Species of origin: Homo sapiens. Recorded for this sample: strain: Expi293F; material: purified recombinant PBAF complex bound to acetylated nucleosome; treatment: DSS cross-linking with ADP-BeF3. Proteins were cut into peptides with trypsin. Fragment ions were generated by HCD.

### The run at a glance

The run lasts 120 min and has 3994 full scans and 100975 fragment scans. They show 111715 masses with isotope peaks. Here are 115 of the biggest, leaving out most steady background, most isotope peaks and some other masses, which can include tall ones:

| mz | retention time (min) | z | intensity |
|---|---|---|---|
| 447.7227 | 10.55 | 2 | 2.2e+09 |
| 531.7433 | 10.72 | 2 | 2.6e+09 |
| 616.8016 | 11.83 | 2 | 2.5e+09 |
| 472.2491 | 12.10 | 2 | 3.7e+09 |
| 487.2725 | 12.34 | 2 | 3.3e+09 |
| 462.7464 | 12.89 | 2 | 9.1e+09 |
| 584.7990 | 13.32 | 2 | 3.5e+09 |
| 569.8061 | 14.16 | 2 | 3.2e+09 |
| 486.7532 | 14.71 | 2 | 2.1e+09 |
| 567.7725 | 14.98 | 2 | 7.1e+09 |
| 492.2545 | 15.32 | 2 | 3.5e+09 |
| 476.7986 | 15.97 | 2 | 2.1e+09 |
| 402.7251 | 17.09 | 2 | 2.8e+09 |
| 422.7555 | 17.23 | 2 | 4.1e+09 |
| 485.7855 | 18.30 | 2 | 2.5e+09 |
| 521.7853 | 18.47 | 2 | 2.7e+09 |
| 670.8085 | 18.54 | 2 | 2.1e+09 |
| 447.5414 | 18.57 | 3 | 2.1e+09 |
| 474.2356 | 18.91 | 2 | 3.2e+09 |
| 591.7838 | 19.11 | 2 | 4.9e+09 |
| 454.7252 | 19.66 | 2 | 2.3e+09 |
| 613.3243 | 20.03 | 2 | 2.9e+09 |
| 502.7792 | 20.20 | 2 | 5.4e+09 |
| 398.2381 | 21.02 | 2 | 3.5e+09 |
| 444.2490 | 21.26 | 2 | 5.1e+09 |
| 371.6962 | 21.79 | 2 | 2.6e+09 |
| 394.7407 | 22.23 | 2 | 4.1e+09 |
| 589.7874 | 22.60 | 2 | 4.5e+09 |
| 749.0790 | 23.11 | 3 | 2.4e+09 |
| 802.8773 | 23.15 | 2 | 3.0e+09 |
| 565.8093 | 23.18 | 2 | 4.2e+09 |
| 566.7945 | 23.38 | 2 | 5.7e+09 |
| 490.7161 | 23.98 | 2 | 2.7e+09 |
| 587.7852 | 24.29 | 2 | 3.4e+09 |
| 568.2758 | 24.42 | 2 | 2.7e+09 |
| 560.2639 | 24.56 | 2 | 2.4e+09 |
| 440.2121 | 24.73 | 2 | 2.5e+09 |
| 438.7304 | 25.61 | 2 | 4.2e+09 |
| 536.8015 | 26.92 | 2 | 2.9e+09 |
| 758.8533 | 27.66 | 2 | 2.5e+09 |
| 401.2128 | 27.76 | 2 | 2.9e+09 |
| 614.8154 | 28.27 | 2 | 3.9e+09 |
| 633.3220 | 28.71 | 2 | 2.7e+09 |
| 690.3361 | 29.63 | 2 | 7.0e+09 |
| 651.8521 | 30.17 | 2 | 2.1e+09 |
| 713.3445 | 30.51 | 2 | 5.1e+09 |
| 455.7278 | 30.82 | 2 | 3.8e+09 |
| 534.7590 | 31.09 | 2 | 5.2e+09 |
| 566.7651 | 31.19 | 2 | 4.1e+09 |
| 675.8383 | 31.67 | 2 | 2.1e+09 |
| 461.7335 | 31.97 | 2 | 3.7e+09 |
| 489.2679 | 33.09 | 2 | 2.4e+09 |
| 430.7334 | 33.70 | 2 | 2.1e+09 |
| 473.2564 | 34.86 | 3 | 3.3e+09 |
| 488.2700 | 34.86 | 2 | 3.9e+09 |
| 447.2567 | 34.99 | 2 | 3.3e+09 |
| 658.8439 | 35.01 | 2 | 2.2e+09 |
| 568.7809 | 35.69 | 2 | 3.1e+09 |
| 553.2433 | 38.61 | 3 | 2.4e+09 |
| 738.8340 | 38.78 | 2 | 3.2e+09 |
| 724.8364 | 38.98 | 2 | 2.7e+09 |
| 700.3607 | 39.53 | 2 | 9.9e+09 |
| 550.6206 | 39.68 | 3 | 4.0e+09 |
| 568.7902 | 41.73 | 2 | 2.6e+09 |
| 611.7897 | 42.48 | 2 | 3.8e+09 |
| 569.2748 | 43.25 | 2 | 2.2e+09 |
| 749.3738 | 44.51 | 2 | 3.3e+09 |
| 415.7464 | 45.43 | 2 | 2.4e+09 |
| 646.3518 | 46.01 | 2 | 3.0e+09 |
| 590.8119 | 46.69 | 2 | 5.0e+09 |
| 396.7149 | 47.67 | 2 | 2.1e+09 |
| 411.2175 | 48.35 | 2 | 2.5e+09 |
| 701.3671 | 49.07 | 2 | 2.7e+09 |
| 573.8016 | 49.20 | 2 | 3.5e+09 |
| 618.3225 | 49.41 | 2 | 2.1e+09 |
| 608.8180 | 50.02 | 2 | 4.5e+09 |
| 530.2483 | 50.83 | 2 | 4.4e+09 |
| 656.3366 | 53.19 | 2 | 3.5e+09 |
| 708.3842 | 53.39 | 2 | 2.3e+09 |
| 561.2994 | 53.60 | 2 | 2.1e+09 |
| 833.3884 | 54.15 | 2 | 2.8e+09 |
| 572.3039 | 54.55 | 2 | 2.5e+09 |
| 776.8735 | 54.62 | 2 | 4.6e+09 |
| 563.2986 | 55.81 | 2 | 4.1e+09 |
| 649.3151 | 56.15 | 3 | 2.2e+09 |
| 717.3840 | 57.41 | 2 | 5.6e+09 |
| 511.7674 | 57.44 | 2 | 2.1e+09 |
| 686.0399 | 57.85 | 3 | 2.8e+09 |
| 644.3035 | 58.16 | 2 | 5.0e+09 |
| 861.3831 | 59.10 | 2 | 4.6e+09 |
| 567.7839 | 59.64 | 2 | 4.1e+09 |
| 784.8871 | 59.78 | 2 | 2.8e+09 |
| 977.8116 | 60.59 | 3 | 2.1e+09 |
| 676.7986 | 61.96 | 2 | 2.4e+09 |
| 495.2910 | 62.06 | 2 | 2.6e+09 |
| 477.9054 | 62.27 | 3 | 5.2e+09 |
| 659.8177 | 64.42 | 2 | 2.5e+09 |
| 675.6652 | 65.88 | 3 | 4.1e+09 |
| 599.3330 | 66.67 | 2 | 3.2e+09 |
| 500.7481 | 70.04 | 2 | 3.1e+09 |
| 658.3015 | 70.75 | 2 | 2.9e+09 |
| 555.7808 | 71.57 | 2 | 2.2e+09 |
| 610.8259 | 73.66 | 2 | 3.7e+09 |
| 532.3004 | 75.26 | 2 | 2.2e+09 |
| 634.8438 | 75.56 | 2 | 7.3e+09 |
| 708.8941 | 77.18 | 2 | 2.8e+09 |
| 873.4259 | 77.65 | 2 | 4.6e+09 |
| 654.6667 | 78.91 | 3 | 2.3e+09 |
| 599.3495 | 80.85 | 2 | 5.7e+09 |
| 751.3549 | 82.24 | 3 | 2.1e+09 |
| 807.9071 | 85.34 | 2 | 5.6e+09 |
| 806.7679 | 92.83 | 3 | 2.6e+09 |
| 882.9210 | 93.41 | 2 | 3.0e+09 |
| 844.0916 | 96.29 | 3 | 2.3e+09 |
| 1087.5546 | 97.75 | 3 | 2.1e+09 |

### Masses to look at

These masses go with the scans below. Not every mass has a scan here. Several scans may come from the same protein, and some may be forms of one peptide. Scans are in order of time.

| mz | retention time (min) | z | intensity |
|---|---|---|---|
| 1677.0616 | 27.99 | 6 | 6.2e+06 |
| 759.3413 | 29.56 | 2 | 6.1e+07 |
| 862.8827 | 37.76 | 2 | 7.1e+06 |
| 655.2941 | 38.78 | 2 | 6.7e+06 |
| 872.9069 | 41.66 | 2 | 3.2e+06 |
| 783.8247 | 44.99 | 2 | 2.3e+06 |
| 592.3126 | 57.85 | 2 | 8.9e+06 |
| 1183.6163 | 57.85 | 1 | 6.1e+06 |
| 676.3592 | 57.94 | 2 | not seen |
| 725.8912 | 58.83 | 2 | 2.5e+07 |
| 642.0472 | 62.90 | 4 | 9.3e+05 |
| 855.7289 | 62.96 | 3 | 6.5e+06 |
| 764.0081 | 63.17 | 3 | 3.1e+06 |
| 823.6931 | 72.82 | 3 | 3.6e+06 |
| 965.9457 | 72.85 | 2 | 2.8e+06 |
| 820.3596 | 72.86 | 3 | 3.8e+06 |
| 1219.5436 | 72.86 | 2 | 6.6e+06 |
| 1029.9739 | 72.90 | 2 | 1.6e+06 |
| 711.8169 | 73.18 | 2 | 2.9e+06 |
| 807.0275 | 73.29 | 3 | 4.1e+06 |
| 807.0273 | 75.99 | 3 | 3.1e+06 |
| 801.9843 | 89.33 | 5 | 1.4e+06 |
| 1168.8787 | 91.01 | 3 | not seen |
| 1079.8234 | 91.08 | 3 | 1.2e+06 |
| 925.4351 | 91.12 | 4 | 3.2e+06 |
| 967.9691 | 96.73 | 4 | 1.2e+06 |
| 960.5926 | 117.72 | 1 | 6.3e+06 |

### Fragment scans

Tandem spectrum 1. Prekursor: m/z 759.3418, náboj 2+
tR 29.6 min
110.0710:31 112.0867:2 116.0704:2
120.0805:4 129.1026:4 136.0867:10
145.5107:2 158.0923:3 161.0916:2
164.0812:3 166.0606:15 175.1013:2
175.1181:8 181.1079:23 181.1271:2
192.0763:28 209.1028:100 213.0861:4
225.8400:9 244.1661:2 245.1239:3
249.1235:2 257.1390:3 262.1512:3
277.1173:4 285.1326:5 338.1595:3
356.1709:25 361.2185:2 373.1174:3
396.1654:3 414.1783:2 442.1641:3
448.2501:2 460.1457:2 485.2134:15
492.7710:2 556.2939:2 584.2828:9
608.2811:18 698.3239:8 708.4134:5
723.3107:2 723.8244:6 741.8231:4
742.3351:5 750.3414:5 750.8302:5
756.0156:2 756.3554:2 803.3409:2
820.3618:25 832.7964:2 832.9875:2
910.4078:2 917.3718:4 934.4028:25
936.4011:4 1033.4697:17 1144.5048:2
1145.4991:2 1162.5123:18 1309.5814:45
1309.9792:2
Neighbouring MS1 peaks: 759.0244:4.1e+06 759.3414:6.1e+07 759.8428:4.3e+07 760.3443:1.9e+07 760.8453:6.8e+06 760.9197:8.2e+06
Fragment matches:
y1	175.1181
y2	262.1512
y3	361.2185
y4	448.2501
y5	608.2811
y6	723.3107
y7	820.3618
y8	934.4028
y9	1033.4697
y10	1162.5123
y11	1309.5814
y12 2+	723.8244
b2	209.1028
b3	356.1709
b4	485.2134
b5	584.2828
b6	698.3239
b8	910.4078
y1-NH3	158.0923
y2-NH3	245.1239
y7-NH3	803.3409
y8-NH3	917.3718
y10-H2O	1144.5048
b3-H2O	338.1595
a2	181.1079
precursor-H2O 2+	750.3414
precursor-NH3 2+	750.8302
int PD	213.0861
int FE-CO	249.1235
int HF-CO	257.1390
int FE	277.1173
int HF	285.1326
int PDC(+57.02)	373.1174
int HFE-H2O	396.1654
int HFE	414.1783
int PDC(+57.02)S	460.1457
immonium H	110.0710
immonium R-NH3	112.0867
immonium F	120.0805
y10-H2O iso1	1145.4991
Ranked matches:
1) AHFEVNPDC(+57.02)SVSR	0.99

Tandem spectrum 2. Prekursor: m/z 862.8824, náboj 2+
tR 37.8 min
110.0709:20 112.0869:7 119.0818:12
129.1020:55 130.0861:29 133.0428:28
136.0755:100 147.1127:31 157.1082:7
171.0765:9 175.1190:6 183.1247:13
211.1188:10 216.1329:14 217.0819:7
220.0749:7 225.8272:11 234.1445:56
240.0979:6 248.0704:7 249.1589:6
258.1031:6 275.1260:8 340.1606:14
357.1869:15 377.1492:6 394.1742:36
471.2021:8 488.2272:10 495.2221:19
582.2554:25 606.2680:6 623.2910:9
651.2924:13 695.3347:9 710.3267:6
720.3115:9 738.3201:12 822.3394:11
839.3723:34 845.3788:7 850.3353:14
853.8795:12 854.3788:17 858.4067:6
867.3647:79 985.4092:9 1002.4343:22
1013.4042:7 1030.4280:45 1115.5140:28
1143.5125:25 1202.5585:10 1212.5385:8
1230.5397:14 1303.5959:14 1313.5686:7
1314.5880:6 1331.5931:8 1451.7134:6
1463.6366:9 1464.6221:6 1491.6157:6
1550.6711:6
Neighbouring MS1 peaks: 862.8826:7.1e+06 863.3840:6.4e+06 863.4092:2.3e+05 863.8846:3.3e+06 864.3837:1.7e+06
Fragment matches:
y1	147.1127
y2	234.1445
y3	394.1742
y4	495.2221
y5	582.2554
y6	695.3347
y7	858.4067
b3	357.1869
b4	488.2272
b5	651.2924
b6	738.3201
b7	867.3647
b8	1030.4280
b9	1143.5125
b10	1230.5397
b11	1331.5931
b12	1491.6157
y1-H2O	129.1020
y1-NH3	130.0861
y2-H2O	216.1329
y3-NH3	377.1492
b2-NH3	211.1188
b3-NH3	340.1606
b4-NH3	471.2021
b6-H2O	720.3115
b7-NH3	850.3353
b8-NH3	1013.4042
b10-H2O	1212.5385
b11-H2O	1313.5686
a6	710.3267
a7	839.3723
a8	1002.4343
a9	1115.5140
a11	1303.5959
precursor-H2O 2+	853.8795
int SE	217.0819
int C(+57.02)S-CO	220.0749
int C(+57.02)S	248.0704
immonium R-NH3	112.0869
immonium C(cam)	133.0428
immonium Y	136.0755
precursor-H2O 2+ iso1	854.3788
Ranked matches:
1) RAEMYSEYLSTC(+57.02)SK	0.99

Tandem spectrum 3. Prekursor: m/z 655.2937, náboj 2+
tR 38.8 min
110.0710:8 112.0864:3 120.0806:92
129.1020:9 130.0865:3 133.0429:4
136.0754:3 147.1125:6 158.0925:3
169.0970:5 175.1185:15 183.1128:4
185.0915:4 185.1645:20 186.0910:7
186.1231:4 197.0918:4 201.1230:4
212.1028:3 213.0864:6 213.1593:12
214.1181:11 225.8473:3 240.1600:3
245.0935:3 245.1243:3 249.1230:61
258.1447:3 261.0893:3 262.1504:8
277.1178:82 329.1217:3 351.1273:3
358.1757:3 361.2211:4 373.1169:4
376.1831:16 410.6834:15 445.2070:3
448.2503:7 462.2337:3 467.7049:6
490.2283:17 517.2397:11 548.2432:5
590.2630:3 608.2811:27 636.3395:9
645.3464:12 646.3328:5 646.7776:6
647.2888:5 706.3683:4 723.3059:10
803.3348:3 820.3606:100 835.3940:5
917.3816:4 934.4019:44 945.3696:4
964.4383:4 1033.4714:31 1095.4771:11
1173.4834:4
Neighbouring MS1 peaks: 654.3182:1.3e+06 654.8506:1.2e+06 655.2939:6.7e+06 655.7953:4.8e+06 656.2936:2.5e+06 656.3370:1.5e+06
Relative to scan 1, this peptide measures about 208.10 Da lighter. Recurring here: scan 1's y2, y3, y4, y5, y6, y7, y8 and y9. Shifted by that mass: that scan's b4 to 277.1178 (b2 here), b5 to 376.1831 (b3 here), b6 to 490.2283 (b4 here).
Fragment matches:
y1	175.1185
y2	262.1504
y3	361.2211
y4	448.2503
y5	608.2811
y6	723.3059
y7	820.3606
y7 2+	410.6834
y8	934.4019
y8 2+	467.7049
y9	1033.4714
y9 2+	517.2397
b2	277.1178
b3	376.1831
b4	490.2283
y1-NH3	158.0925
y2-NH3	245.1243
y7-NH3	803.3348
y8-NH3	917.3816
b3-H2O	358.1757
a2	249.1230
a4	462.2337
precursor-NH3 2+	646.7776
int PD-CO	185.0915
int VN-CO	186.1231
int NP	212.1028
int PD	213.0864
int VN	214.1181
int PDC(+57.02)	373.1169
immonium R-NH3	112.0864
immonium F	120.0806
immonium C(cam)	133.0429
Ranked matches:
1) FEVNPDC(+57.02)SVSR	0.99

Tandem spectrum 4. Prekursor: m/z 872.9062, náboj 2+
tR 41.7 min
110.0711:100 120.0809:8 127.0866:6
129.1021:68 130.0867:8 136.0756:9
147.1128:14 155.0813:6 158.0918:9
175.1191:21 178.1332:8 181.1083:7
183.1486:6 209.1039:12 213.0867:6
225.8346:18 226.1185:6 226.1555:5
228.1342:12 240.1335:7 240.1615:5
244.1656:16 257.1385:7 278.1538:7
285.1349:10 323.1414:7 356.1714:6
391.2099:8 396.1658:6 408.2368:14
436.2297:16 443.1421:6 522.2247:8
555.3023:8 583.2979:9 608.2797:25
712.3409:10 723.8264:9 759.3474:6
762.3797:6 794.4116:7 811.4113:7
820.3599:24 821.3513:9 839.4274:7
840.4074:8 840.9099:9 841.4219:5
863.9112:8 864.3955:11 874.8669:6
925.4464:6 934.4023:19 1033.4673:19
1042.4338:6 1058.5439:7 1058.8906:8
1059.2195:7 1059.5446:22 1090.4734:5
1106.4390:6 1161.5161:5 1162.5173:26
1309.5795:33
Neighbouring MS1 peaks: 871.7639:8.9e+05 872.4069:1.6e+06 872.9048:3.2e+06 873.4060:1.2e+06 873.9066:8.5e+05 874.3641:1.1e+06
Against scan 1, this peptide measures about 227.13 Da heavier. Shared peaks include scan 1's y1, y5, y7, y8, y9, y10, y11 and y12 2+. Shifted by that mass: scan 1's b2 to 436.2297 (b4 here), b3 to 583.2979 (b5 here), b4 to 712.3409 (b6 here), b5 to 811.4113 (b7 here), b6 to 925.4464 (b8 here).
Fragment matches:
y1	175.1191
y5	608.2797
y7	820.3599
y8	934.4023
y9	1033.4673
y10	1162.5173
y11	1309.5795
y12 2+	723.8264
y13 2+	759.3474
b2	228.1342
b4	436.2297
b5	583.2979
b6	712.3409
b7	811.4113
b8	925.4464
y1-NH3	158.0918
a4	408.2368
a5	555.3023
precursor-H2O 2+	863.9112
precursor-NH3 2+	864.3955
int AH-CO	181.1083
int AH	209.1039
int PD	213.0867
int HF-CO	257.1385
int HF	285.1349
int AHF	356.1714
immonium H	110.0711
immonium F	120.0809
Ranked matches:
1) LNAHFEVNPDC(+57.02)SVSR	0.99

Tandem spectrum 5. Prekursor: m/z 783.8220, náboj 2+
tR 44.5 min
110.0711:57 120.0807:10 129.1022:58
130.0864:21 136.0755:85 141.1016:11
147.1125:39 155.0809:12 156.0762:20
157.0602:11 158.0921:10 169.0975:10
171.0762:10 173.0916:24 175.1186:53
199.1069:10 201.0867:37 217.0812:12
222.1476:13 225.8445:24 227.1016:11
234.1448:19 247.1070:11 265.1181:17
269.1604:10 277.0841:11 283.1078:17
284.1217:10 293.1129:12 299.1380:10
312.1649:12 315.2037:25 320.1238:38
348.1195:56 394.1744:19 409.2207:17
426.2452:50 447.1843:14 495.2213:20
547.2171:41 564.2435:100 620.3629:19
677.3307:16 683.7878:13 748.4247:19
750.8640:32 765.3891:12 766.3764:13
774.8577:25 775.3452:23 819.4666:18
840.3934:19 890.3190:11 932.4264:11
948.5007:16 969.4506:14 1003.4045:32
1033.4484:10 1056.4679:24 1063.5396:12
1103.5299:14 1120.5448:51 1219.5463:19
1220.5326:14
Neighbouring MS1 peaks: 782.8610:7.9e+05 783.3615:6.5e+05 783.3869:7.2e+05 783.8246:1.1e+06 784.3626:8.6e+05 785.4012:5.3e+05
Relative to scan 2, the neutral mass is about 158.12 Da lighter. Shared peaks include that scan's y1, y2, y3 and y4.
Fragment matches:
y1	147.1125
y2	234.1448
y3	394.1744
y4	495.2213
y5	564.2435
y6	677.3307
y7	840.3934
y9	1056.4679
y10	1219.5463
y11 2+	683.7878
b2	201.0867
b3	348.1195
b7	890.3190
b8	1003.4045
y1-H2O	129.1022
y1-NH3	130.0864
y5-NH3	547.2171
b3-CH4SO	284.1217
b4-CH4SO	447.1843
a2	173.0916
a3	320.1238
int S(-18.01)T	171.0762
int SE	217.0812
int EY-CO	265.1181
int EM(+15.99)	277.0841
int EY	293.1129
immonium Y	136.0755
Ranked matches:
1) AEM(+15.99)YSEYLS(-18.01)TC(+57.02)SK	0.85

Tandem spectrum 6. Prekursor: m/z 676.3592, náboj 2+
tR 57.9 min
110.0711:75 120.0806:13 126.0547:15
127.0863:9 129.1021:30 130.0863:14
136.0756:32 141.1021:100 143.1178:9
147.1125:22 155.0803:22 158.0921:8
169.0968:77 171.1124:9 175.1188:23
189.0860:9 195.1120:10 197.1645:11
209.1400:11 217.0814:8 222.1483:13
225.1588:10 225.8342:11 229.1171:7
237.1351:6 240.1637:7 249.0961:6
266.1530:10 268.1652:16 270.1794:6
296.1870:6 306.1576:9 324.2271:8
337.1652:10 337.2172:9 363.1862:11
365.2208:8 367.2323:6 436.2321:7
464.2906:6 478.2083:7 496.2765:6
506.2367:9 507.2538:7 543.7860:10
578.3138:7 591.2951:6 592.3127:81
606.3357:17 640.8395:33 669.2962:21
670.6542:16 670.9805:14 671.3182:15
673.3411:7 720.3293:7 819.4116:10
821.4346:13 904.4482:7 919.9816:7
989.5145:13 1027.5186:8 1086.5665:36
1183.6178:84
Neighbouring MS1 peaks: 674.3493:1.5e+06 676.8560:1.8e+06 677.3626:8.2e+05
Fragment matches:
y1	147.1125
y3	363.1862
y4	478.2083
y5	591.2951
y7	819.4116
y10	1086.5665
y10 2+	543.7860
y11	1183.6178
y11 2+	592.3127
y12 2+	640.8395
b2	169.0968
b3	266.1530
y1-H2O	129.1021
y1-NH3	130.0863
a2	141.1021
int PG-CO	127.0863
int GI-CO	143.1178
int PG	155.0803
int GI	171.1124
int SE-CO	189.0860
int PP	195.1120
int SE	217.0814
int VE	229.1171
int PGI	268.1652
int GIV	270.1794
int PGIV	367.2323
int PGIVE	496.2765
Ranked matches:
1) APPPGIVEIDSEK	0.99

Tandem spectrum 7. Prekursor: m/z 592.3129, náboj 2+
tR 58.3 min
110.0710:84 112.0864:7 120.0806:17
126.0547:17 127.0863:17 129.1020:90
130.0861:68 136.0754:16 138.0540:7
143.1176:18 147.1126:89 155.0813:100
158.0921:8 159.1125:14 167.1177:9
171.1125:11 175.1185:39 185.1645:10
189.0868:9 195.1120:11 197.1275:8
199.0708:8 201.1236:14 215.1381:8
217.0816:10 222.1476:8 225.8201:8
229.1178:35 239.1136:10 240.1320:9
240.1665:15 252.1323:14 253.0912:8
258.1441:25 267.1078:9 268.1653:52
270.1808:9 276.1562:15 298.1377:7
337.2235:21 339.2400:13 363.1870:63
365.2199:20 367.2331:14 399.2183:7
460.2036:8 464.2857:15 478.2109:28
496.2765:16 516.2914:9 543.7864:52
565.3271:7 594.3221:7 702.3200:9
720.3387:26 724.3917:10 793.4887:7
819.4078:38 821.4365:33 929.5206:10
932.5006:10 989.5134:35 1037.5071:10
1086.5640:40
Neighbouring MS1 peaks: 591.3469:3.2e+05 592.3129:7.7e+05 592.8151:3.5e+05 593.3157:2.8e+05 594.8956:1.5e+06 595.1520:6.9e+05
Against scan 6, this peptide measures about 168.09 Da lighter. Shared peaks include that scan's y1, y3, y4, y7, y10 and y10 2+.
Fragment matches:
y1	147.1126
y2	276.1562
y3	363.1870
y4	478.2109
y6	720.3387
y7	819.4078
y8	932.5006
y9	989.5134
y10	1086.5640
y10 2+	543.7864
b2	195.1120
b3	252.1323
b4	365.2199
b5	464.2857
b8	821.4365
b10	1037.5071
y1-H2O	129.1020
y1-NH3	130.0861
y2-H2O	258.1441
y4-H2O	460.2036
a2	167.1177
a4	337.2235
int PG-CO	127.0863
int GI-CO	143.1176
int PG	155.0813
int GI	171.1125
int SE-CO	189.0868
int SE-H2O	199.0708
int VE-CO	201.1236
int SE	217.0816
int VE	229.1178
int PGI	268.1653
int GIV	270.1808
int PGIV	367.2331
int PGIVE	496.2765
Ranked matches:
1) PPGIVEIDSEK	0.99

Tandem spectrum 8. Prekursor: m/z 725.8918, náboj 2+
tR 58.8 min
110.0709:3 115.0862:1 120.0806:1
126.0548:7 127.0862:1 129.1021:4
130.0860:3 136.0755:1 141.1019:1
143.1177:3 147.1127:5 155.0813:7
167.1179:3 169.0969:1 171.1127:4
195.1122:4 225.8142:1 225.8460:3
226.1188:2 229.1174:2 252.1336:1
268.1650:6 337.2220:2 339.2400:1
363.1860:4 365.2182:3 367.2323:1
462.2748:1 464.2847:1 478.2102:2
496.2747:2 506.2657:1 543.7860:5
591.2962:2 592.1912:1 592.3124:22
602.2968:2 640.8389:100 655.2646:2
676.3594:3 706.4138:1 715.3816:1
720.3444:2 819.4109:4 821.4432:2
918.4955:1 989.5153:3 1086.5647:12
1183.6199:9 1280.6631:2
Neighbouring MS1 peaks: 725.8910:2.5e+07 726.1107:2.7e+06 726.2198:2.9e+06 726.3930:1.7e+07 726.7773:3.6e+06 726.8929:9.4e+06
Against scan 6, the neutral mass is about 99.07 Da heavier. The peaks in common include that scan's y4, y5, y7, y10, y10 2+, y11, y11 2+ and y12 2+. Shifted by that mass: that scan's b2 to 268.1650 (b3 here), b3 to 365.2182 (b4 here).
Fragment matches:
y1	147.1127
y3	363.1860
y4	478.2102
y5	591.2962
y6	720.3444
y7	819.4109
y9	989.5153
y10	1086.5647
y10 2+	543.7860
y11	1183.6199
y11 2+	592.3124
y12	1280.6631
y12 2+	640.8389
y13 2+	676.3594
b2	171.1127
b3	268.1650
b4	365.2182
b5	462.2748
y1-H2O	129.1021
y1-NH3	130.0860
a2	143.1177
a4	337.2220
int PG-CO	127.0862
int AP-CO	141.1019
int PG	155.0813
int PP-CO	167.1179
int AP	169.0969
int PP	195.1122
int VE	229.1174
int PPG	252.1336
int PGIV	367.2323
int PPGIV	464.2847
int PGIVE	496.2747
Ranked matches:
1) VAPPPGIVEIDSEK	0.99

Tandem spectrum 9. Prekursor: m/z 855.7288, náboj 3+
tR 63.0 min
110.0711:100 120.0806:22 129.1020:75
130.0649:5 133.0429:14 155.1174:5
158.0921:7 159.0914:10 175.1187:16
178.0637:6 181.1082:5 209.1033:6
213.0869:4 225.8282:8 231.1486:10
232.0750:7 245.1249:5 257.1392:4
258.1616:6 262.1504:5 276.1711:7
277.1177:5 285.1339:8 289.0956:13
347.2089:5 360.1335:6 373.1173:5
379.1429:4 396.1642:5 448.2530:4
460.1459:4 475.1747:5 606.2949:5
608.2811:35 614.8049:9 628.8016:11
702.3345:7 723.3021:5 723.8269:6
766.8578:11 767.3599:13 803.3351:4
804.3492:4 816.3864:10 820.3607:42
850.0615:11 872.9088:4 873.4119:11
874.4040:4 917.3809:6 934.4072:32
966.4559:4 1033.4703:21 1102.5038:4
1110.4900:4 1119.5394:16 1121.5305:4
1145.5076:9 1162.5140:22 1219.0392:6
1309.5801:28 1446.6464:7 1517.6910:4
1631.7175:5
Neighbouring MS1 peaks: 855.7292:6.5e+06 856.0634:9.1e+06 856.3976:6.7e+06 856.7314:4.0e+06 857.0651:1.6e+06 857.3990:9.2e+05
Compared with scan 4, the neutral mass is about 820.37 Da heavier. Recurring here: scan 4's y1, y5, y7, y8, y9, y10, y11 and y12 2+.
Fragment matches:
y1	175.1187
y2	262.1504
y4	448.2530
y5	608.2811
y6	723.3021
y7	820.3607
y8	934.4072
y9	1033.4703
y10	1162.5140
y11	1309.5801
y12	1446.6464
y12 2+	723.8269
y13	1517.6910
y14	1631.7175
y15 2+	872.9088
y19 2+	1145.5076
y20 2+	1219.0392
b2	276.1711
b3	347.2089
b9	1119.5394
b10 2+	628.8016
b11 2+	702.3345
b12 2+	766.8578
b13 2+	816.3864
b14 2+	873.4119
y1-NH3	158.0921
y2-NH3	245.1249
y7-NH3	803.3351
y8-NH3	917.3809
b2-H2O	258.1616
b6-NH3	804.3492
b9-NH3	1102.5038
precursor-NH3 3+	850.0615
int AH-CO	181.1082
int AH	209.1033
int PD	213.0869
int AC(+57.02)	232.0750
int HF-CO	257.1392
int FE	277.1177
int HF	285.1339
int C(+57.02)Q	289.0956
int AC(+57.02)Q	360.1335
int PDC(+57.02)	373.1173
int FAC(+57.02)	379.1429
int PDC(+57.02)S	460.1459
int C(+57.02)QW	475.1747
immonium H	110.0711
immonium F	120.0806
immonium C(cam)	133.0429
immonium W	159.0914
b12 2+ iso1	767.3599
Ranked matches:
1) KFAC(+57.02)QWLNAHFEVNPDC(+57.02)SVSR	0.99

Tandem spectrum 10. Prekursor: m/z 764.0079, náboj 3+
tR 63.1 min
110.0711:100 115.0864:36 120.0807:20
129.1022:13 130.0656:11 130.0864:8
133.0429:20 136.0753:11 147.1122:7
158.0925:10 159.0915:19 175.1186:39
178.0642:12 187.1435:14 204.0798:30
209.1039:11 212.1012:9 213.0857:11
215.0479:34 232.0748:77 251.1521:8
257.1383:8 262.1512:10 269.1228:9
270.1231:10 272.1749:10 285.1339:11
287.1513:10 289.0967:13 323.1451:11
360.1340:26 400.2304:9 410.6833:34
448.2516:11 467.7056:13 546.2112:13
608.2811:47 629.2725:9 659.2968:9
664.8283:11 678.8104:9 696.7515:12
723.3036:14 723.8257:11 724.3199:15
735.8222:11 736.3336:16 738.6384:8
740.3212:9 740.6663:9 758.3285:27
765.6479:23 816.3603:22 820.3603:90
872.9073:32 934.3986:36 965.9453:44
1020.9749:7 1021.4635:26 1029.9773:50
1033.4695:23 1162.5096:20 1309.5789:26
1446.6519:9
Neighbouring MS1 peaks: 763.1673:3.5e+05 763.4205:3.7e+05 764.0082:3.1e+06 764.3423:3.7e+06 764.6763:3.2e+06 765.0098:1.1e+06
Compared with scan 9, the neutral mass is about 275.16 Da lighter. Recurring here: that scan's y7, y8, y9, y10, y11, y12, y12 2+ and y15 2+. Shifted by that mass, divided by the ion's charge: scan 9's b12 2+ to 629.2725 (b10 2+ here), b13 2+ to 678.8104 (b11 2+ here), b14 2+ to 735.8222 (b12 2+ here).
Fragment matches:
y1	175.1186
y2	262.1512
y4	448.2516
y5	608.2811
y6	723.3036
y7	820.3603
y7 2+	410.6833
y8	934.3986
y8 2+	467.7056
y9	1033.4695
y10	1162.5096
y11	1309.5789
y12	1446.6519
y12 2+	723.8257
y14 2+	816.3603
y15 2+	872.9073
y16 2+	965.9453
y17 2+	1029.9773
b2	232.0748
b3	360.1340
b4	546.2112
b5	659.2968
b10 2+	629.2725
b11 2+	678.8104
b12 2+	735.8222
y1-NH3	158.0925
y17-H2O 2+	1020.9749
y17-NH3 2+	1021.4635
a2	204.0798
precursor-NH3 3+	758.3285
int AH	209.1039
int NP	212.1012
int PD	213.0857
int HF-CO	257.1383
int HF	285.1339
int C(+57.02)Q	289.0967
int NAH	323.1451
immonium H	110.0711
immonium F	120.0807
immonium C(cam)	133.0429
immonium W	159.0915
Ranked matches:
1) AC(+57.02)QWLNAHFEVNPDC(+57.02)SVSR	0.99

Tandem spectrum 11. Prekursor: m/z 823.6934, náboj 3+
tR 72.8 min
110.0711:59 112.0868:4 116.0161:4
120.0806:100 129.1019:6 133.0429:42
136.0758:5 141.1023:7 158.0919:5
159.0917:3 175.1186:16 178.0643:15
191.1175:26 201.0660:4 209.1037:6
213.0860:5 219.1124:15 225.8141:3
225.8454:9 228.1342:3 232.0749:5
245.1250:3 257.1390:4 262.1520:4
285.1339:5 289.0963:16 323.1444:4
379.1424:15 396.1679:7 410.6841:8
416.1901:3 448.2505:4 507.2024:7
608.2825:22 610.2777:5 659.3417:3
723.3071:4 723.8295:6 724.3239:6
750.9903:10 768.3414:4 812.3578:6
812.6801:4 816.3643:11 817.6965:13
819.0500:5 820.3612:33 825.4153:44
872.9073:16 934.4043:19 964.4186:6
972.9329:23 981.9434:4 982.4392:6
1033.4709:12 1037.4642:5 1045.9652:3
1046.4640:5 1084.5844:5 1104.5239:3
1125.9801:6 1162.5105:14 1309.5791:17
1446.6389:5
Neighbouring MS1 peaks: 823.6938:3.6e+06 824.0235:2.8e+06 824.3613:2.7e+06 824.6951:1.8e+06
Against scan 9, this peptide measures about 96.11 Da lighter. Recurring here: scan 9's y7, y8, y9, y10, y11, y12, y12 2+ and y15 2+. Moved by the same mass, divided by the ion's charge: that scan's b13 2+ to 768.3414 (b12 2+ here).
Fragment matches:
y1	175.1186
y2	262.1520
y4	448.2505
y5	608.2825
y6	723.3071
y7	820.3612
y7 2+	410.6841
y8	934.4043
y9	1033.4709
y10	1162.5105
y11	1309.5791
y12	1446.6389
y12 2+	723.8295
y14 2+	816.3643
y15 2+	872.9073
y16 2+	981.9434
y17 2+	1045.9652
y18 2+	1125.9801
y18 3+	750.9903
b2	219.1124
b3	379.1424
b4	507.2024
b12 2+	768.3414
y1-NH3	158.0919
y2-NH3	245.1250
y16-H2O 2+	972.9329
y17-NH3 2+	1037.4642
a2	191.1175
precursor-H2O 3+	817.6965
int AH	209.1037
int PD	213.0860
int LN	228.1342
int AC(+57.02)	232.0749
int HF-CO	257.1390
int HF	285.1339
int C(+57.02)Q	289.0963
int NAH	323.1444
immonium H	110.0711
immonium R-NH3	112.0868
immonium F	120.0806
immonium C(cam)	133.0429
immonium W	159.0917
y16 2+ iso1	982.4392
y17 2+ iso1	1046.4640
Ranked matches:
1) FAC(+57.02)QW(+31.99)LNAHFEVNPDC(+57.02)SVSR	0.90

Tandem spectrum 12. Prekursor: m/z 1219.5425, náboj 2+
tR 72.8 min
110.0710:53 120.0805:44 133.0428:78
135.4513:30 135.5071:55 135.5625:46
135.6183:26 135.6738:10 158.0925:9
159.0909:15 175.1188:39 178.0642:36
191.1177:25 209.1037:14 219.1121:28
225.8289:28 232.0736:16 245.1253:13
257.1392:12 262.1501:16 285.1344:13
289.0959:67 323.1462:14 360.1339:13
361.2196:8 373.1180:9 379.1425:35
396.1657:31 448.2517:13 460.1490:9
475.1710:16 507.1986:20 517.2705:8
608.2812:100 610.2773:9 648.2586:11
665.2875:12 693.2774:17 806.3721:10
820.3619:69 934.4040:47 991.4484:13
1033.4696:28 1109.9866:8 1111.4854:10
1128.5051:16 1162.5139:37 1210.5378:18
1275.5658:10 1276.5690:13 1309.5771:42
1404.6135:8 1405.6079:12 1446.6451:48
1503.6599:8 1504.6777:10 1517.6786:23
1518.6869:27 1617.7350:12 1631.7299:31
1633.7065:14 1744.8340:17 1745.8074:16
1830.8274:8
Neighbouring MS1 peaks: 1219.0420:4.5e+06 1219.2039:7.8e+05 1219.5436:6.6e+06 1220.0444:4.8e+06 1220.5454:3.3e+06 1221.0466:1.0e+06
Fragment matches:
y1	175.1188
y2	262.1501
y3	361.2196
y4	448.2517
y5	608.2812
y7	820.3619
y8	934.4040
y9	1033.4696
y10	1162.5139
y11	1309.5771
y12	1446.6451
y13	1517.6786
y14	1631.7299
y18 2+	1109.9866
b2	219.1121
b3	379.1425
b4	507.1986
b5	693.2774
b6	806.3721
b8	991.4484
b9	1128.5051
b10	1275.5658
b11	1404.6135
b13	1617.7350
y1-NH3	158.0925
y2-NH3	245.1253
b9-NH3	1111.4854
a2	191.1177
a5	665.2875
precursor-NH3 2+	1210.5378
int AH	209.1037
int AC(+57.02)	232.0736
int HF-CO	257.1392
int HF	285.1344
int C(+57.02)Q	289.0959
int NAH	323.1462
int AC(+57.02)Q	360.1339
int PDC(+57.02)	373.1180
int PDC(+57.02)S	460.1490
immonium H	110.0710
immonium F	120.0805
immonium C(cam)	133.0428
immonium W	159.0909
b10 iso1	1276.5690
b11 iso1	1405.6079
y13 iso1	1518.6869
Ranked matches:
1) FAC(+57.02)QWLNAHFEVNPDC(+57.02)SVSR selected as M+1	0.99

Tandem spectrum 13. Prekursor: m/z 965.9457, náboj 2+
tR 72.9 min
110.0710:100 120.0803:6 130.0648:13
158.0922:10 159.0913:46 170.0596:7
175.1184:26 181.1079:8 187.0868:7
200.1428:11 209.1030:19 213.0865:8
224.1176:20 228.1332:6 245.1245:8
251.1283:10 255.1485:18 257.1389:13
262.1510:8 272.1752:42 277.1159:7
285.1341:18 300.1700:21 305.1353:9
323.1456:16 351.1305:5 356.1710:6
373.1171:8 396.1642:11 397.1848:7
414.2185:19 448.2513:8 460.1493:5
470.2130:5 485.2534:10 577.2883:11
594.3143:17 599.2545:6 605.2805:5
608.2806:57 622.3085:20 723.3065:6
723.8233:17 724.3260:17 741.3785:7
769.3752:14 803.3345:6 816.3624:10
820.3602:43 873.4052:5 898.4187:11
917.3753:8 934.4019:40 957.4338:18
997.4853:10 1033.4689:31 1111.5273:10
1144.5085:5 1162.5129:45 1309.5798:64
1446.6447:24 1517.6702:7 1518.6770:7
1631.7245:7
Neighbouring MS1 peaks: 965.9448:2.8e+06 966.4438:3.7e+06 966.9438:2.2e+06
Against scan 4, this peptide measures about 186.08 Da heavier. Recurring here: that scan's y1, y5, y7, y8, y9, y10, y11 and y12 2+. Moved by the same mass: that scan's b4 to 622.3085 (b5 here), b5 to 769.3752 (b6 here), b6 to 898.4187 (b7 here), b7 to 997.4853 (b8 here), b8 to 1111.5273 (b9 here).
Fragment matches:
y1	175.1184
y2	262.1510
y4	448.2513
y5	608.2806
y6	723.3065
y7	820.3602
y8	934.4019
y9	1033.4689
y10	1162.5129
y11	1309.5798
y12	1446.6447
y12 2+	723.8233
y13	1517.6702
y14	1631.7245
y14 2+	816.3624
b2	300.1700
b4	485.2534
b5	622.3085
b6	769.3752
b7	898.4187
b8	997.4853
b9	1111.5273
y1-NH3	158.0922
y2-NH3	245.1245
y7-NH3	803.3345
y8-NH3	917.3753
y10-H2O	1144.5085
b3-NH3	397.1848
b5-NH3	605.2805
a2	272.1752
a5	594.3143
a6	741.3785
precursor-NH3 2+	957.4338
int AH-CO	181.1079
int AH	209.1030
int PD	213.0865
int LN	228.1332
int HF-CO	257.1389
int FE	277.1159
int HF	285.1341
int NAH	323.1456
int AHF	356.1710
int PDC(+57.02)	373.1171
int PDC(+57.02)S	460.1493
int NAHF	470.2130
immonium H	110.0710
immonium F	120.0803
immonium W	159.0913
y12 2+ iso1	724.3260
y13 iso1	1518.6770
Ranked matches:
1) WLNAHFEVNPDC(+57.02)SVSR	0.99

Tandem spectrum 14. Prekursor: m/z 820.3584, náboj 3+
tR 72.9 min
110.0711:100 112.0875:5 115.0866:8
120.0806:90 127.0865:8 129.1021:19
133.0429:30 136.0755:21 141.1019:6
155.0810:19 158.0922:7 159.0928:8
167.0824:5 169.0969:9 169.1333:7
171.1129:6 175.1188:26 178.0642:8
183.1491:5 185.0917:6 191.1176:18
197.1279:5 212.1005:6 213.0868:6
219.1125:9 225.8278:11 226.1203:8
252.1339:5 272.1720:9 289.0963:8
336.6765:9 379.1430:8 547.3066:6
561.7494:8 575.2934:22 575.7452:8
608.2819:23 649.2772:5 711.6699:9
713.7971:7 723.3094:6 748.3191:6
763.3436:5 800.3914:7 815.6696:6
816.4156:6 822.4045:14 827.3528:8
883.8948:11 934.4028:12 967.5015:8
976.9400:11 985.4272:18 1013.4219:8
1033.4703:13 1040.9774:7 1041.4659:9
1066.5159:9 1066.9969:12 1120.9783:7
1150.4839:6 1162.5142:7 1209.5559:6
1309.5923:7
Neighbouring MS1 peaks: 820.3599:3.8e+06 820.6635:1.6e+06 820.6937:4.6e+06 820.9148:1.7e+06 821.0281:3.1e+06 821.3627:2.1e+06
Fragment matches: -
Ranked matches: no peptide assigned

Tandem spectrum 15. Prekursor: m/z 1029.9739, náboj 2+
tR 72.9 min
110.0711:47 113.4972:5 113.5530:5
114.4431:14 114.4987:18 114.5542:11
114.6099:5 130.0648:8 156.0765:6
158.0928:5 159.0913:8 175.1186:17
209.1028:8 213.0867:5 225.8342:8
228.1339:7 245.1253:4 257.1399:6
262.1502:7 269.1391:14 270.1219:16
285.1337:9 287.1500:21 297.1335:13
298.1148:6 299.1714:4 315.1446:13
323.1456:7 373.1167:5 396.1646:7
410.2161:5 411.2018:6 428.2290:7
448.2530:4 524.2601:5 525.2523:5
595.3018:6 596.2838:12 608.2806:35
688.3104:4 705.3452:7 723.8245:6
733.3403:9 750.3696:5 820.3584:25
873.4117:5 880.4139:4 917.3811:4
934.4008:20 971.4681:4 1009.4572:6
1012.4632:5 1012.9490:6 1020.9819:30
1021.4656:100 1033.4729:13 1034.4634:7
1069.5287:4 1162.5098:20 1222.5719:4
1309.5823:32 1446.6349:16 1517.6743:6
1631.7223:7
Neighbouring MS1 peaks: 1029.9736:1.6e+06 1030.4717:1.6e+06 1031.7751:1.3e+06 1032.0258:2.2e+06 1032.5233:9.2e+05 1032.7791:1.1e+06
Relative to scan 13, this peptide measures about 128.06 Da heavier. Shared peaks include that scan's y8, y9, y10, y11, y12, y12 2+, y13 and y14. Moved by the same mass: that scan's b2 to 428.2290 (b3 here), b5 to 750.3696 (b6 here).
Fragment matches:
y1	175.1186
y2	262.1502
y4	448.2530
y5	608.2806
y7	820.3584
y8	934.4008
y9	1033.4729
y10	1162.5098
y11	1309.5823
y12	1446.6349
y12 2+	723.8245
y13	1517.6743
y14	1631.7223
b2	315.1446
b3	428.2290
b6	750.3696
y1-NH3	158.0928
y2-NH3	245.1253
y8-NH3	917.3811
b2-H2O	297.1335
b2-NH3	298.1148
b3-H2O	410.2161
b3-NH3	411.2018
b4-H2O	524.2601
b5-H2O	595.3018
b5-NH3	596.2838
b6-NH3	733.3403
b7-NH3	880.4139
b8-NH3	1009.4572
b10-NH3	1222.5719
a2	287.1500
precursor-NH3 2+	1021.4656
int AH	209.1028
int PD	213.0867
int LN	228.1339
int HF-CO	257.1399
int HF	285.1337
int LNA	299.1714
int NAH	323.1456
int PDC(+57.02)	373.1167
immonium H	110.0711
immonium W	159.0913
Ranked matches:
1) QWLNAHFEVNPDC(+57.02)SVSR	0.99

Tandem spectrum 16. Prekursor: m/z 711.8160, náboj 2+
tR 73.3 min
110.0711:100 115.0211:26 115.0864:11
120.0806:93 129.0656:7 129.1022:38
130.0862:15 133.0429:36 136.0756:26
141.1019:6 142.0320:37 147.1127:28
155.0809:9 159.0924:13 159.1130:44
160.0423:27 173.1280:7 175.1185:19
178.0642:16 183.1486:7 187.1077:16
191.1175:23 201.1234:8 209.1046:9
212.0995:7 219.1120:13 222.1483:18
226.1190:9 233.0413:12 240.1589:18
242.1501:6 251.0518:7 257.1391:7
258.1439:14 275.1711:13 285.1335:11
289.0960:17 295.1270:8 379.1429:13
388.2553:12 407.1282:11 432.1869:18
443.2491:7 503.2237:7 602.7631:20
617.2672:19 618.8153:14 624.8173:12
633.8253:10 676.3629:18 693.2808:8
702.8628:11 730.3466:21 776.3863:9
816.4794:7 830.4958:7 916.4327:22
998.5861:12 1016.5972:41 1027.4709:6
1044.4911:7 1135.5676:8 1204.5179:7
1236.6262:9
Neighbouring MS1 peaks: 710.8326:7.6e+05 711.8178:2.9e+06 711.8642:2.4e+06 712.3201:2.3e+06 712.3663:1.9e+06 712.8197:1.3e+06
Relative to scan 11, this peptide measures about 1046.44 Da lighter. The peaks in common include scan 11's b2 and b3. Moved by the same mass, divided by the ion's charge: that scan's y18 2+ to 602.7631 (y9 2+ here).
Fragment matches:
y2	295.1270
y3	432.1869
y4	503.2237
y5	617.2672
y6	730.3466
y7	916.4327
y8	1044.4911
y9	1204.5179
y9 2+	602.7631
b2	219.1120
b3	379.1429
b5	693.2808
y8-NH3	1027.4709
a2	191.1175
immonium H	110.0711
immonium F	120.0806
immonium C(cam)	133.0429
immonium W	159.0924
Ranked matches:
1) FAC(+57.02)QWLNAHFE	0.99

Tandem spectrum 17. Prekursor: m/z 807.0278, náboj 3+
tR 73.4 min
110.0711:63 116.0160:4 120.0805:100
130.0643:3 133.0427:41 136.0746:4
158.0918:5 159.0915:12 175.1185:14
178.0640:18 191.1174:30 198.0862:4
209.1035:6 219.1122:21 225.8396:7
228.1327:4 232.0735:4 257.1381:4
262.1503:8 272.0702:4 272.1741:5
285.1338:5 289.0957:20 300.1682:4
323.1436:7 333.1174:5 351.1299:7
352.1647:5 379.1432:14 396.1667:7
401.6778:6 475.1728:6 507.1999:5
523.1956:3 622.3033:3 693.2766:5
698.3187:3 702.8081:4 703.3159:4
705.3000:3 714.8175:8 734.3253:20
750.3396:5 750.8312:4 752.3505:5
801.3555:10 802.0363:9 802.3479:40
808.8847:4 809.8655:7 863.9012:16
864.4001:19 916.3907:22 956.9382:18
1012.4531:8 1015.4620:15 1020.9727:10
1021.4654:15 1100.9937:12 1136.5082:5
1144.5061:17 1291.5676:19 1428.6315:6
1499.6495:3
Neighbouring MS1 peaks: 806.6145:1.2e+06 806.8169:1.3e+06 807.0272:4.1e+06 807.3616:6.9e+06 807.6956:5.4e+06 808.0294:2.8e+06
Fragment matches:
y1	175.1185
y2	262.1503
y6	705.3000
y7	802.3479
y7 2+	401.6778
y8	916.3907
y9	1015.4620
y10	1144.5061
y11	1291.5676
y12	1428.6315
y12 2+	714.8175
y13	1499.6495
y13 2+	750.3396
y15 2+	863.9012
y16 2+	956.9382
y17 2+	1020.9727
y18 2+	1100.9937
y18 3+	734.3253
y19 2+	1136.5082
b2	219.1122
b3	379.1432
b4	507.1999
b5	693.2766
b11 2+	702.8081
b12 2+	752.3505
y1-NH3	158.0918
y17-NH3 2+	1012.4531
a2	191.1174
precursor-NH3 3+	801.3555
int AH	209.1035
int LN	228.1327
int AC(+57.02)	232.0735
int HF-CO	257.1381
int WL-CO	272.1741
int HF	285.1338
int C(+57.02)Q	289.0957
int WL	300.1682
int NAH	323.1436
int C(+57.02)QW	475.1728
immonium H	110.0711
immonium F	120.0805
immonium C(cam)	133.0427
immonium W	159.0915
b11 2+ iso1	703.3159
y15 2+ iso1	864.4001
y17 2+ iso1	1021.4654
Ranked matches:
1) FAC(+57.02)QWLNAHFEVNPD(-18.01)C(+57.02)SVSR	0.45
2) FAC(+57.02)QWLNAHFEVNPDC(+57.02)S(-18.01)VSR	0.40
These differ only in where the modification sits.

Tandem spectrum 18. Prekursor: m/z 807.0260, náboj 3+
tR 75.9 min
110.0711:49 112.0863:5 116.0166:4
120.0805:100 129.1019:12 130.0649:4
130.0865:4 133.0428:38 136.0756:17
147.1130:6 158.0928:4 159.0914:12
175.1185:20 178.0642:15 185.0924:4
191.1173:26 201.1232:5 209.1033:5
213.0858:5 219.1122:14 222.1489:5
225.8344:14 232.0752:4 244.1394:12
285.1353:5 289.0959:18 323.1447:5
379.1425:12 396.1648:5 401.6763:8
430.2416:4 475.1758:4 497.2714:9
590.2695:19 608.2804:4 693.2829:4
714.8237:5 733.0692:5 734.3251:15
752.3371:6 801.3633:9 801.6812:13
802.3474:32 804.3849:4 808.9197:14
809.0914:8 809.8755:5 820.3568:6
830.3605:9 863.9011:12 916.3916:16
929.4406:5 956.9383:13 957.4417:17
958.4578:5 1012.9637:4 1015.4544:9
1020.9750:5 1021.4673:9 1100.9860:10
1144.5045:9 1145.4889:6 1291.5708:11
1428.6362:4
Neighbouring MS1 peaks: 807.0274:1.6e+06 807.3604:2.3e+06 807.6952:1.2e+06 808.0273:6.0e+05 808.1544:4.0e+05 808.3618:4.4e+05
Fragment matches: -
Ranked matches: no confident match

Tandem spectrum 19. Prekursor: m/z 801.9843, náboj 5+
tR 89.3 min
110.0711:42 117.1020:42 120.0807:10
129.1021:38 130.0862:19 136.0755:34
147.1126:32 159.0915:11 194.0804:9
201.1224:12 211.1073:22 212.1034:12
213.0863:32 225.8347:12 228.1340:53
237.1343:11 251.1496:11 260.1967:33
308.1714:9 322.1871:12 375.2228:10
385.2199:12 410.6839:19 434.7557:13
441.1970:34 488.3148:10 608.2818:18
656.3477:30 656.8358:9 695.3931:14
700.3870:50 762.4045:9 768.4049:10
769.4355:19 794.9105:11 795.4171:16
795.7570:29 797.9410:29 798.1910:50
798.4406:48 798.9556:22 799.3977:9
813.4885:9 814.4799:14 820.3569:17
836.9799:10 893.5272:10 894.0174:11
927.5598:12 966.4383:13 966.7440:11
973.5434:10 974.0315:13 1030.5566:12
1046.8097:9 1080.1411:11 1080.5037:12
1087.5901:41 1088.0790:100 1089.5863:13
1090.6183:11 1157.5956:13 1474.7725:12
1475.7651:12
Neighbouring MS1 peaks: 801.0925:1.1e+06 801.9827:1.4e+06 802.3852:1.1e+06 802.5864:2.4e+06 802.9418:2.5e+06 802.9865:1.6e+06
Against scan 10, the neutral mass is about 1715.88 Da heavier. The peaks in common include that scan's y5, y7 and y7 2+.
Fragment matches:
y5	608.2818
y7	820.3569
y7 2+	410.6839
y26 3+	1046.8097
b2	237.1343
b3	308.1714
b7	656.3477
b8	769.4355
b8 2+	385.2199
b9 2+	434.7557
immonium H	110.0711
immonium F	120.0807
immonium W	159.0915
Ranked matches:
1) HVAPPPGIVEIDSEKFAC(+57.02)QWLNAHFEVNPDC(+57.02)SVSR	0.60

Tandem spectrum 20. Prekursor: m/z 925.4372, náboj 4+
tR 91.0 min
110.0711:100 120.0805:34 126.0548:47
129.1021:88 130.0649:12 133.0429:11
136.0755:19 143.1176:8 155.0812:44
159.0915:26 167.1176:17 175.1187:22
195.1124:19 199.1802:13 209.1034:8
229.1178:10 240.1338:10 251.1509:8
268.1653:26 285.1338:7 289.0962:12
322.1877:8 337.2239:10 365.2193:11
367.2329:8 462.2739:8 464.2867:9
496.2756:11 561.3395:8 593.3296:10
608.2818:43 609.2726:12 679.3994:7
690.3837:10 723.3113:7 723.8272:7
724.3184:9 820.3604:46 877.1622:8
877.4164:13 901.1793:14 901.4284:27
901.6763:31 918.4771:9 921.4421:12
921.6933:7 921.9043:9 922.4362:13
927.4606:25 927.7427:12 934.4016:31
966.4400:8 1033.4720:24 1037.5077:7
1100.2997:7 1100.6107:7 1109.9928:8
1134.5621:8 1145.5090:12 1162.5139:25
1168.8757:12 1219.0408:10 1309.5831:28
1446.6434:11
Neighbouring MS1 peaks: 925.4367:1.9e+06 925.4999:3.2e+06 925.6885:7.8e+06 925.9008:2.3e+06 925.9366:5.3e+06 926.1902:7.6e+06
Relative to scan 9, the neutral mass is about 1133.56 Da heavier. The peaks in common include scan 9's y8, y9, y10, y11, y12, y12 2+, y19 2+ and y20 2+.
Fragment matches:
y1	175.1187
y5	608.2818
y6	723.3113
y7	820.3604
y8	934.4016
y9	1033.4720
y10	1162.5139
y11	1309.5831
y12	1446.6434
y12 2+	723.8272
y18 2+	1109.9928
y19 2+	1145.5090
y20 2+	1219.0408
y23 3+	927.7427
y30 3+	1168.8757
y31 4+	901.1793
b2	195.1124
b5	462.2739
b6	561.3395
b7	690.3837
b11	1134.5621
a2	167.1176
int PG	155.0812
int AH	209.1034
int VE	229.1178
int PGI	268.1653
int HF	285.1338
int C(+57.02)Q	289.0962
int PPGI	365.2193
int PGIV	367.2329
int PPGIV	464.2867
int PGIVE	496.2756
int PPGIVE	593.3296
immonium H	110.0711
immonium F	120.0805
immonium C(cam)	133.0429
immonium W	159.0915
y31 4+ iso1	901.4284
y31 4+ iso2	901.6763
Ranked matches:
1) PPPGIVEIDSEKFAC(+57.02)QWLNAHFEVNPDC(+57.02)SVSR	0.99

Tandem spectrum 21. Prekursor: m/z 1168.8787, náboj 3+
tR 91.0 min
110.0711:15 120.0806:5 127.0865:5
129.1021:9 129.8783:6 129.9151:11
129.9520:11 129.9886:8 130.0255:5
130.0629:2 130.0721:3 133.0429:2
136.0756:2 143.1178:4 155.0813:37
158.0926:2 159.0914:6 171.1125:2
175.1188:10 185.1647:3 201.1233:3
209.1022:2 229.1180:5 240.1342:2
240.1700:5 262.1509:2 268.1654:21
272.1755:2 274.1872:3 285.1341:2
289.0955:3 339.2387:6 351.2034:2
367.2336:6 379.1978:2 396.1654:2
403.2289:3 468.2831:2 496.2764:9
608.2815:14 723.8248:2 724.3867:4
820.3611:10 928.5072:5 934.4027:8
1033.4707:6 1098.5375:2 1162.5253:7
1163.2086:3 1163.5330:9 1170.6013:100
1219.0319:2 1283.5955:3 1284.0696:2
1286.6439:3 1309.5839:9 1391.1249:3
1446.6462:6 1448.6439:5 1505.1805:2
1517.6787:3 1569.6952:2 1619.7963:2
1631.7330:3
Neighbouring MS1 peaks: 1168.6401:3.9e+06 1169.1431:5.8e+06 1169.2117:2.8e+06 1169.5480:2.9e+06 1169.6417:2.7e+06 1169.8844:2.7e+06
Compared with scan 20, this peptide measures about 194.11 Da lighter. Recurring here: scan 20's y5, y7, y8, y9, y10, y11, y12 and y12 2+. Moved by the same mass: that scan's b5 to 268.1654 (b3 here), b6 to 367.2336 (b4 here), b7 to 496.2764 (b5 here).
Fragment matches:
y1	175.1188
y2	262.1509
y5	608.2815
y7	820.3611
y8	934.4027
y9	1033.4707
y10	1162.5253
y11	1309.5839
y12	1446.6462
y12 2+	723.8248
y13	1517.6787
y14	1631.7330
y23 2+	1391.1249
y24 2+	1448.6439
y25 2+	1505.1805
y26 2+	1569.6952
b2	155.0813
b3	268.1654
b4	367.2336
b5	496.2764
b7	724.3867
b19 2+	1098.5375
y1-NH3	158.0926
a2	127.0865
a3	240.1700
a4	339.2387
a5	468.2831
precursor-NH3 3+	1163.2086
int GI-CO	143.1178
int GI	171.1125
int VE-CO	201.1233
int AH	209.1022
int VE	229.1180
int HF	285.1341
int C(+57.02)Q	289.0955
immonium H	110.0711
immonium F	120.0806
immonium C(cam)	133.0429
immonium W	159.0914
precursor-NH3 3+ iso1	1163.5330
Ranked matches:
1) PGIVEIDSEKFAC(+57.02)QWLNAHFEVNPDC(+57.02)SVSR	0.99

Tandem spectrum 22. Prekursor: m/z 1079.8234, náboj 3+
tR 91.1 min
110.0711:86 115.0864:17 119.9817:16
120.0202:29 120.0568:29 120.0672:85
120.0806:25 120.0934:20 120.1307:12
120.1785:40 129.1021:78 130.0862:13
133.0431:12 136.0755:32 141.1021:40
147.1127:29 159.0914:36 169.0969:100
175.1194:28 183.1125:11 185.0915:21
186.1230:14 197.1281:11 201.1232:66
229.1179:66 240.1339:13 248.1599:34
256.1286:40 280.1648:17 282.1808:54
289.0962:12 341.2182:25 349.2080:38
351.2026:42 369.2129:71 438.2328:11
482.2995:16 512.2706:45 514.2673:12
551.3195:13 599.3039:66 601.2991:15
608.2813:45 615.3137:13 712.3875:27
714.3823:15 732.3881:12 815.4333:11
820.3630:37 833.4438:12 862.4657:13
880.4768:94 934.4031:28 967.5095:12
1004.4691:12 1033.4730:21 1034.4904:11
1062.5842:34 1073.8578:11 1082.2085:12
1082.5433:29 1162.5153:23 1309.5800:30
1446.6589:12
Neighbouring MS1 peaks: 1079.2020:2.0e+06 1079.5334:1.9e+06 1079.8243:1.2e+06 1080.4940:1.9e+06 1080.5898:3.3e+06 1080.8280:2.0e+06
Compared with scan 21, this peptide measures about 267.17 Da lighter. Recurring here: that scan's y1, y5, y7, y8, y9, y10 and y11. Moved by the same mass: scan 21's b5 to 229.1179 (b2 here).
Fragment matches:
y1	175.1194
y5	608.2813
y7	820.3630
y8	934.4031
y9	1033.4730
y10	1162.5153
y11	1309.5800
b2	229.1179
a2	201.1232
immonium H	110.0711
immonium F	120.0806
immonium C(cam)	133.0431
immonium W	159.0914
Ranked matches:
1) VEIDSEKFAC(+57.02)QWLNAHFEVNPDC(+57.02)SVSR	0.90

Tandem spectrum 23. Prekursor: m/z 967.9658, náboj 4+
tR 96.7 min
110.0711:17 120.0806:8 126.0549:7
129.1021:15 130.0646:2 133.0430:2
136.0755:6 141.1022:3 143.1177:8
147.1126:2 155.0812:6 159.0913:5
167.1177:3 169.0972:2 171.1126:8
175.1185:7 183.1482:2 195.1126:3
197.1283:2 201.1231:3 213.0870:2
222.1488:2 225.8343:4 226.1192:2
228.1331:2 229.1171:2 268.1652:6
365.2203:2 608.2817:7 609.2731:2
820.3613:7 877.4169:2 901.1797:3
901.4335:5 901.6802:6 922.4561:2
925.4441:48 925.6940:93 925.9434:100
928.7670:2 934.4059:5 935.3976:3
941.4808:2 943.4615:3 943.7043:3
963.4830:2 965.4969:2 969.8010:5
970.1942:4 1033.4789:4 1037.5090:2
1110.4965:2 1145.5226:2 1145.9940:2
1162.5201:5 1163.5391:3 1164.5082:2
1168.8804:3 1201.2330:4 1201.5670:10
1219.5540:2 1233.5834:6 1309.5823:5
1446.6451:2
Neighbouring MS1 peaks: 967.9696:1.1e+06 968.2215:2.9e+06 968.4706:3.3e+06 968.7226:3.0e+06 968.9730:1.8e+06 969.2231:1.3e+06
Relative to scan 20, this peptide measures about 170.11 Da heavier. The peaks in common include scan 20's y7, y8, y9, y10, y11, y12, y30 3+ and y31 4+. Shifted by that mass: that scan's b2 to 365.2203 (b4 here).
Fragment matches:
y1	175.1185
y5	608.2817
y7	820.3613
y8	934.4059
y9	1033.4789
y10	1162.5201
y11	1309.5823
y12	1446.6451
y30 3+	1168.8804
y31 3+	1201.2330
y31 4+	901.1797
y32 3+	1233.5834
y32 4+	925.4441
b2	171.1126
b3	268.1652
b4	365.2203
a2	143.1177
immonium H	110.0711
immonium F	120.0806
immonium C(cam)	133.0430
immonium W	159.0913
y31 4+ iso1	901.4335
y31 4+ iso2	901.6802
y32 4+ iso1	925.6940
y32 4+ iso2	925.9434
y31 3+ iso1	1201.5670
Ranked matches:
1) VAPPPGIVEIDSEKFAC(+57.02)QWLNAHFEVNPDC(+57.02)SVSR	0.90

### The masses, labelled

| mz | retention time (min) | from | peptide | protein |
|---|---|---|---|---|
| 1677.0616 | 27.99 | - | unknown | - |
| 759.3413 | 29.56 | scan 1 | AHFEVNPDC(+57.02)SVSR | ARID2 |
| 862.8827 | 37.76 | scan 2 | RAEMYSEYLSTC(+57.02)SK | ARID2 |
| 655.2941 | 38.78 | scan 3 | FEVNPDC(+57.02)SVSR | ARID2 |
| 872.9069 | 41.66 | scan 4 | LNAHFEVNPDC(+57.02)SVSR | ARID2 |
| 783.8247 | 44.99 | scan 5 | AEM(+15.99)YSEYLS(-18.01)TC(+57.02)SK | ARID2 |
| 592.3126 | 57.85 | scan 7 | PPGIVEIDSEK | ARID2 |
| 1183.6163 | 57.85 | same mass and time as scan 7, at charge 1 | PPGIVEIDSEK | ARID2 |
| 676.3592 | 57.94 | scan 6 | APPPGIVEIDSEK | ARID2 |
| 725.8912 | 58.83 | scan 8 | VAPPPGIVEIDSEK | ARID2 |
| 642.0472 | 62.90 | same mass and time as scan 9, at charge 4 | KFAC(+57.02)QWLNAHFEVNPDC(+57.02)SVSR | ARID2 |
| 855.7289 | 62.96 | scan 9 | KFAC(+57.02)QWLNAHFEVNPDC(+57.02)SVSR | ARID2 |
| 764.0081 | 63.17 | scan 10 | AC(+57.02)QWLNAHFEVNPDC(+57.02)SVSR | ARID2 |
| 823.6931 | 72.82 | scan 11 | FAC(+57.02)QW(+31.99)LNAHFEVNPDC(+57.02)SVSR | ARID2 |
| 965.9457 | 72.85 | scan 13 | WLNAHFEVNPDC(+57.02)SVSR | ARID2 |
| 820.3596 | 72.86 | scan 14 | unknown | - |
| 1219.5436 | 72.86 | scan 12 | FAC(+57.02)QWLNAHFEVNPDC(+57.02)SVSR selected as M+1 | ARID2 |
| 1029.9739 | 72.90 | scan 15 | QWLNAHFEVNPDC(+57.02)SVSR | ARID2 |
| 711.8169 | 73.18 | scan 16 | FAC(+57.02)QWLNAHFE | ARID2 |
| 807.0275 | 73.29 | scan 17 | FAC(+57.02)QWLNAHFEVNPD(-18.01)C(+57.02)SVSR (site uncertain) | ARID2 |
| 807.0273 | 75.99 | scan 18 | unknown | - |
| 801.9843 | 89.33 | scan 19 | HVAPPPGIVEIDSEKFAC(+57.02)QWLNAHFEVNPDC(+57.02)SVSR (uncertain) | ARID2, if the peptide is right |
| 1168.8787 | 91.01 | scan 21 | PGIVEIDSEKFAC(+57.02)QWLNAHFEVNPDC(+57.02)SVSR | ARID2 |
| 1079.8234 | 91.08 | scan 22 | VEIDSEKFAC(+57.02)QWLNAHFEVNPDC(+57.02)SVSR | ARID2 |
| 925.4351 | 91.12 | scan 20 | PPPGIVEIDSEKFAC(+57.02)QWLNAHFEVNPDC(+57.02)SVSR | ARID2 |
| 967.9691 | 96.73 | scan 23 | VAPPPGIVEIDSEKFAC(+57.02)QWLNAHFEVNPDC(+57.02)SVSR | ARID2 |
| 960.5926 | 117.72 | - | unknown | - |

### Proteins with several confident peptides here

- Scans 1, 2, 3, 4, 5, 6, 7, 8, 9, 10, 11, 12, 13, 15, 16, 17, 20, 21, 22 and 23: 18 peptides of AT-rich interactive domain-containing protein 2 (ARID2, Q68CP9). These scans cover residues 509-555 of its 1835 residues. Scan 19 may belong here too.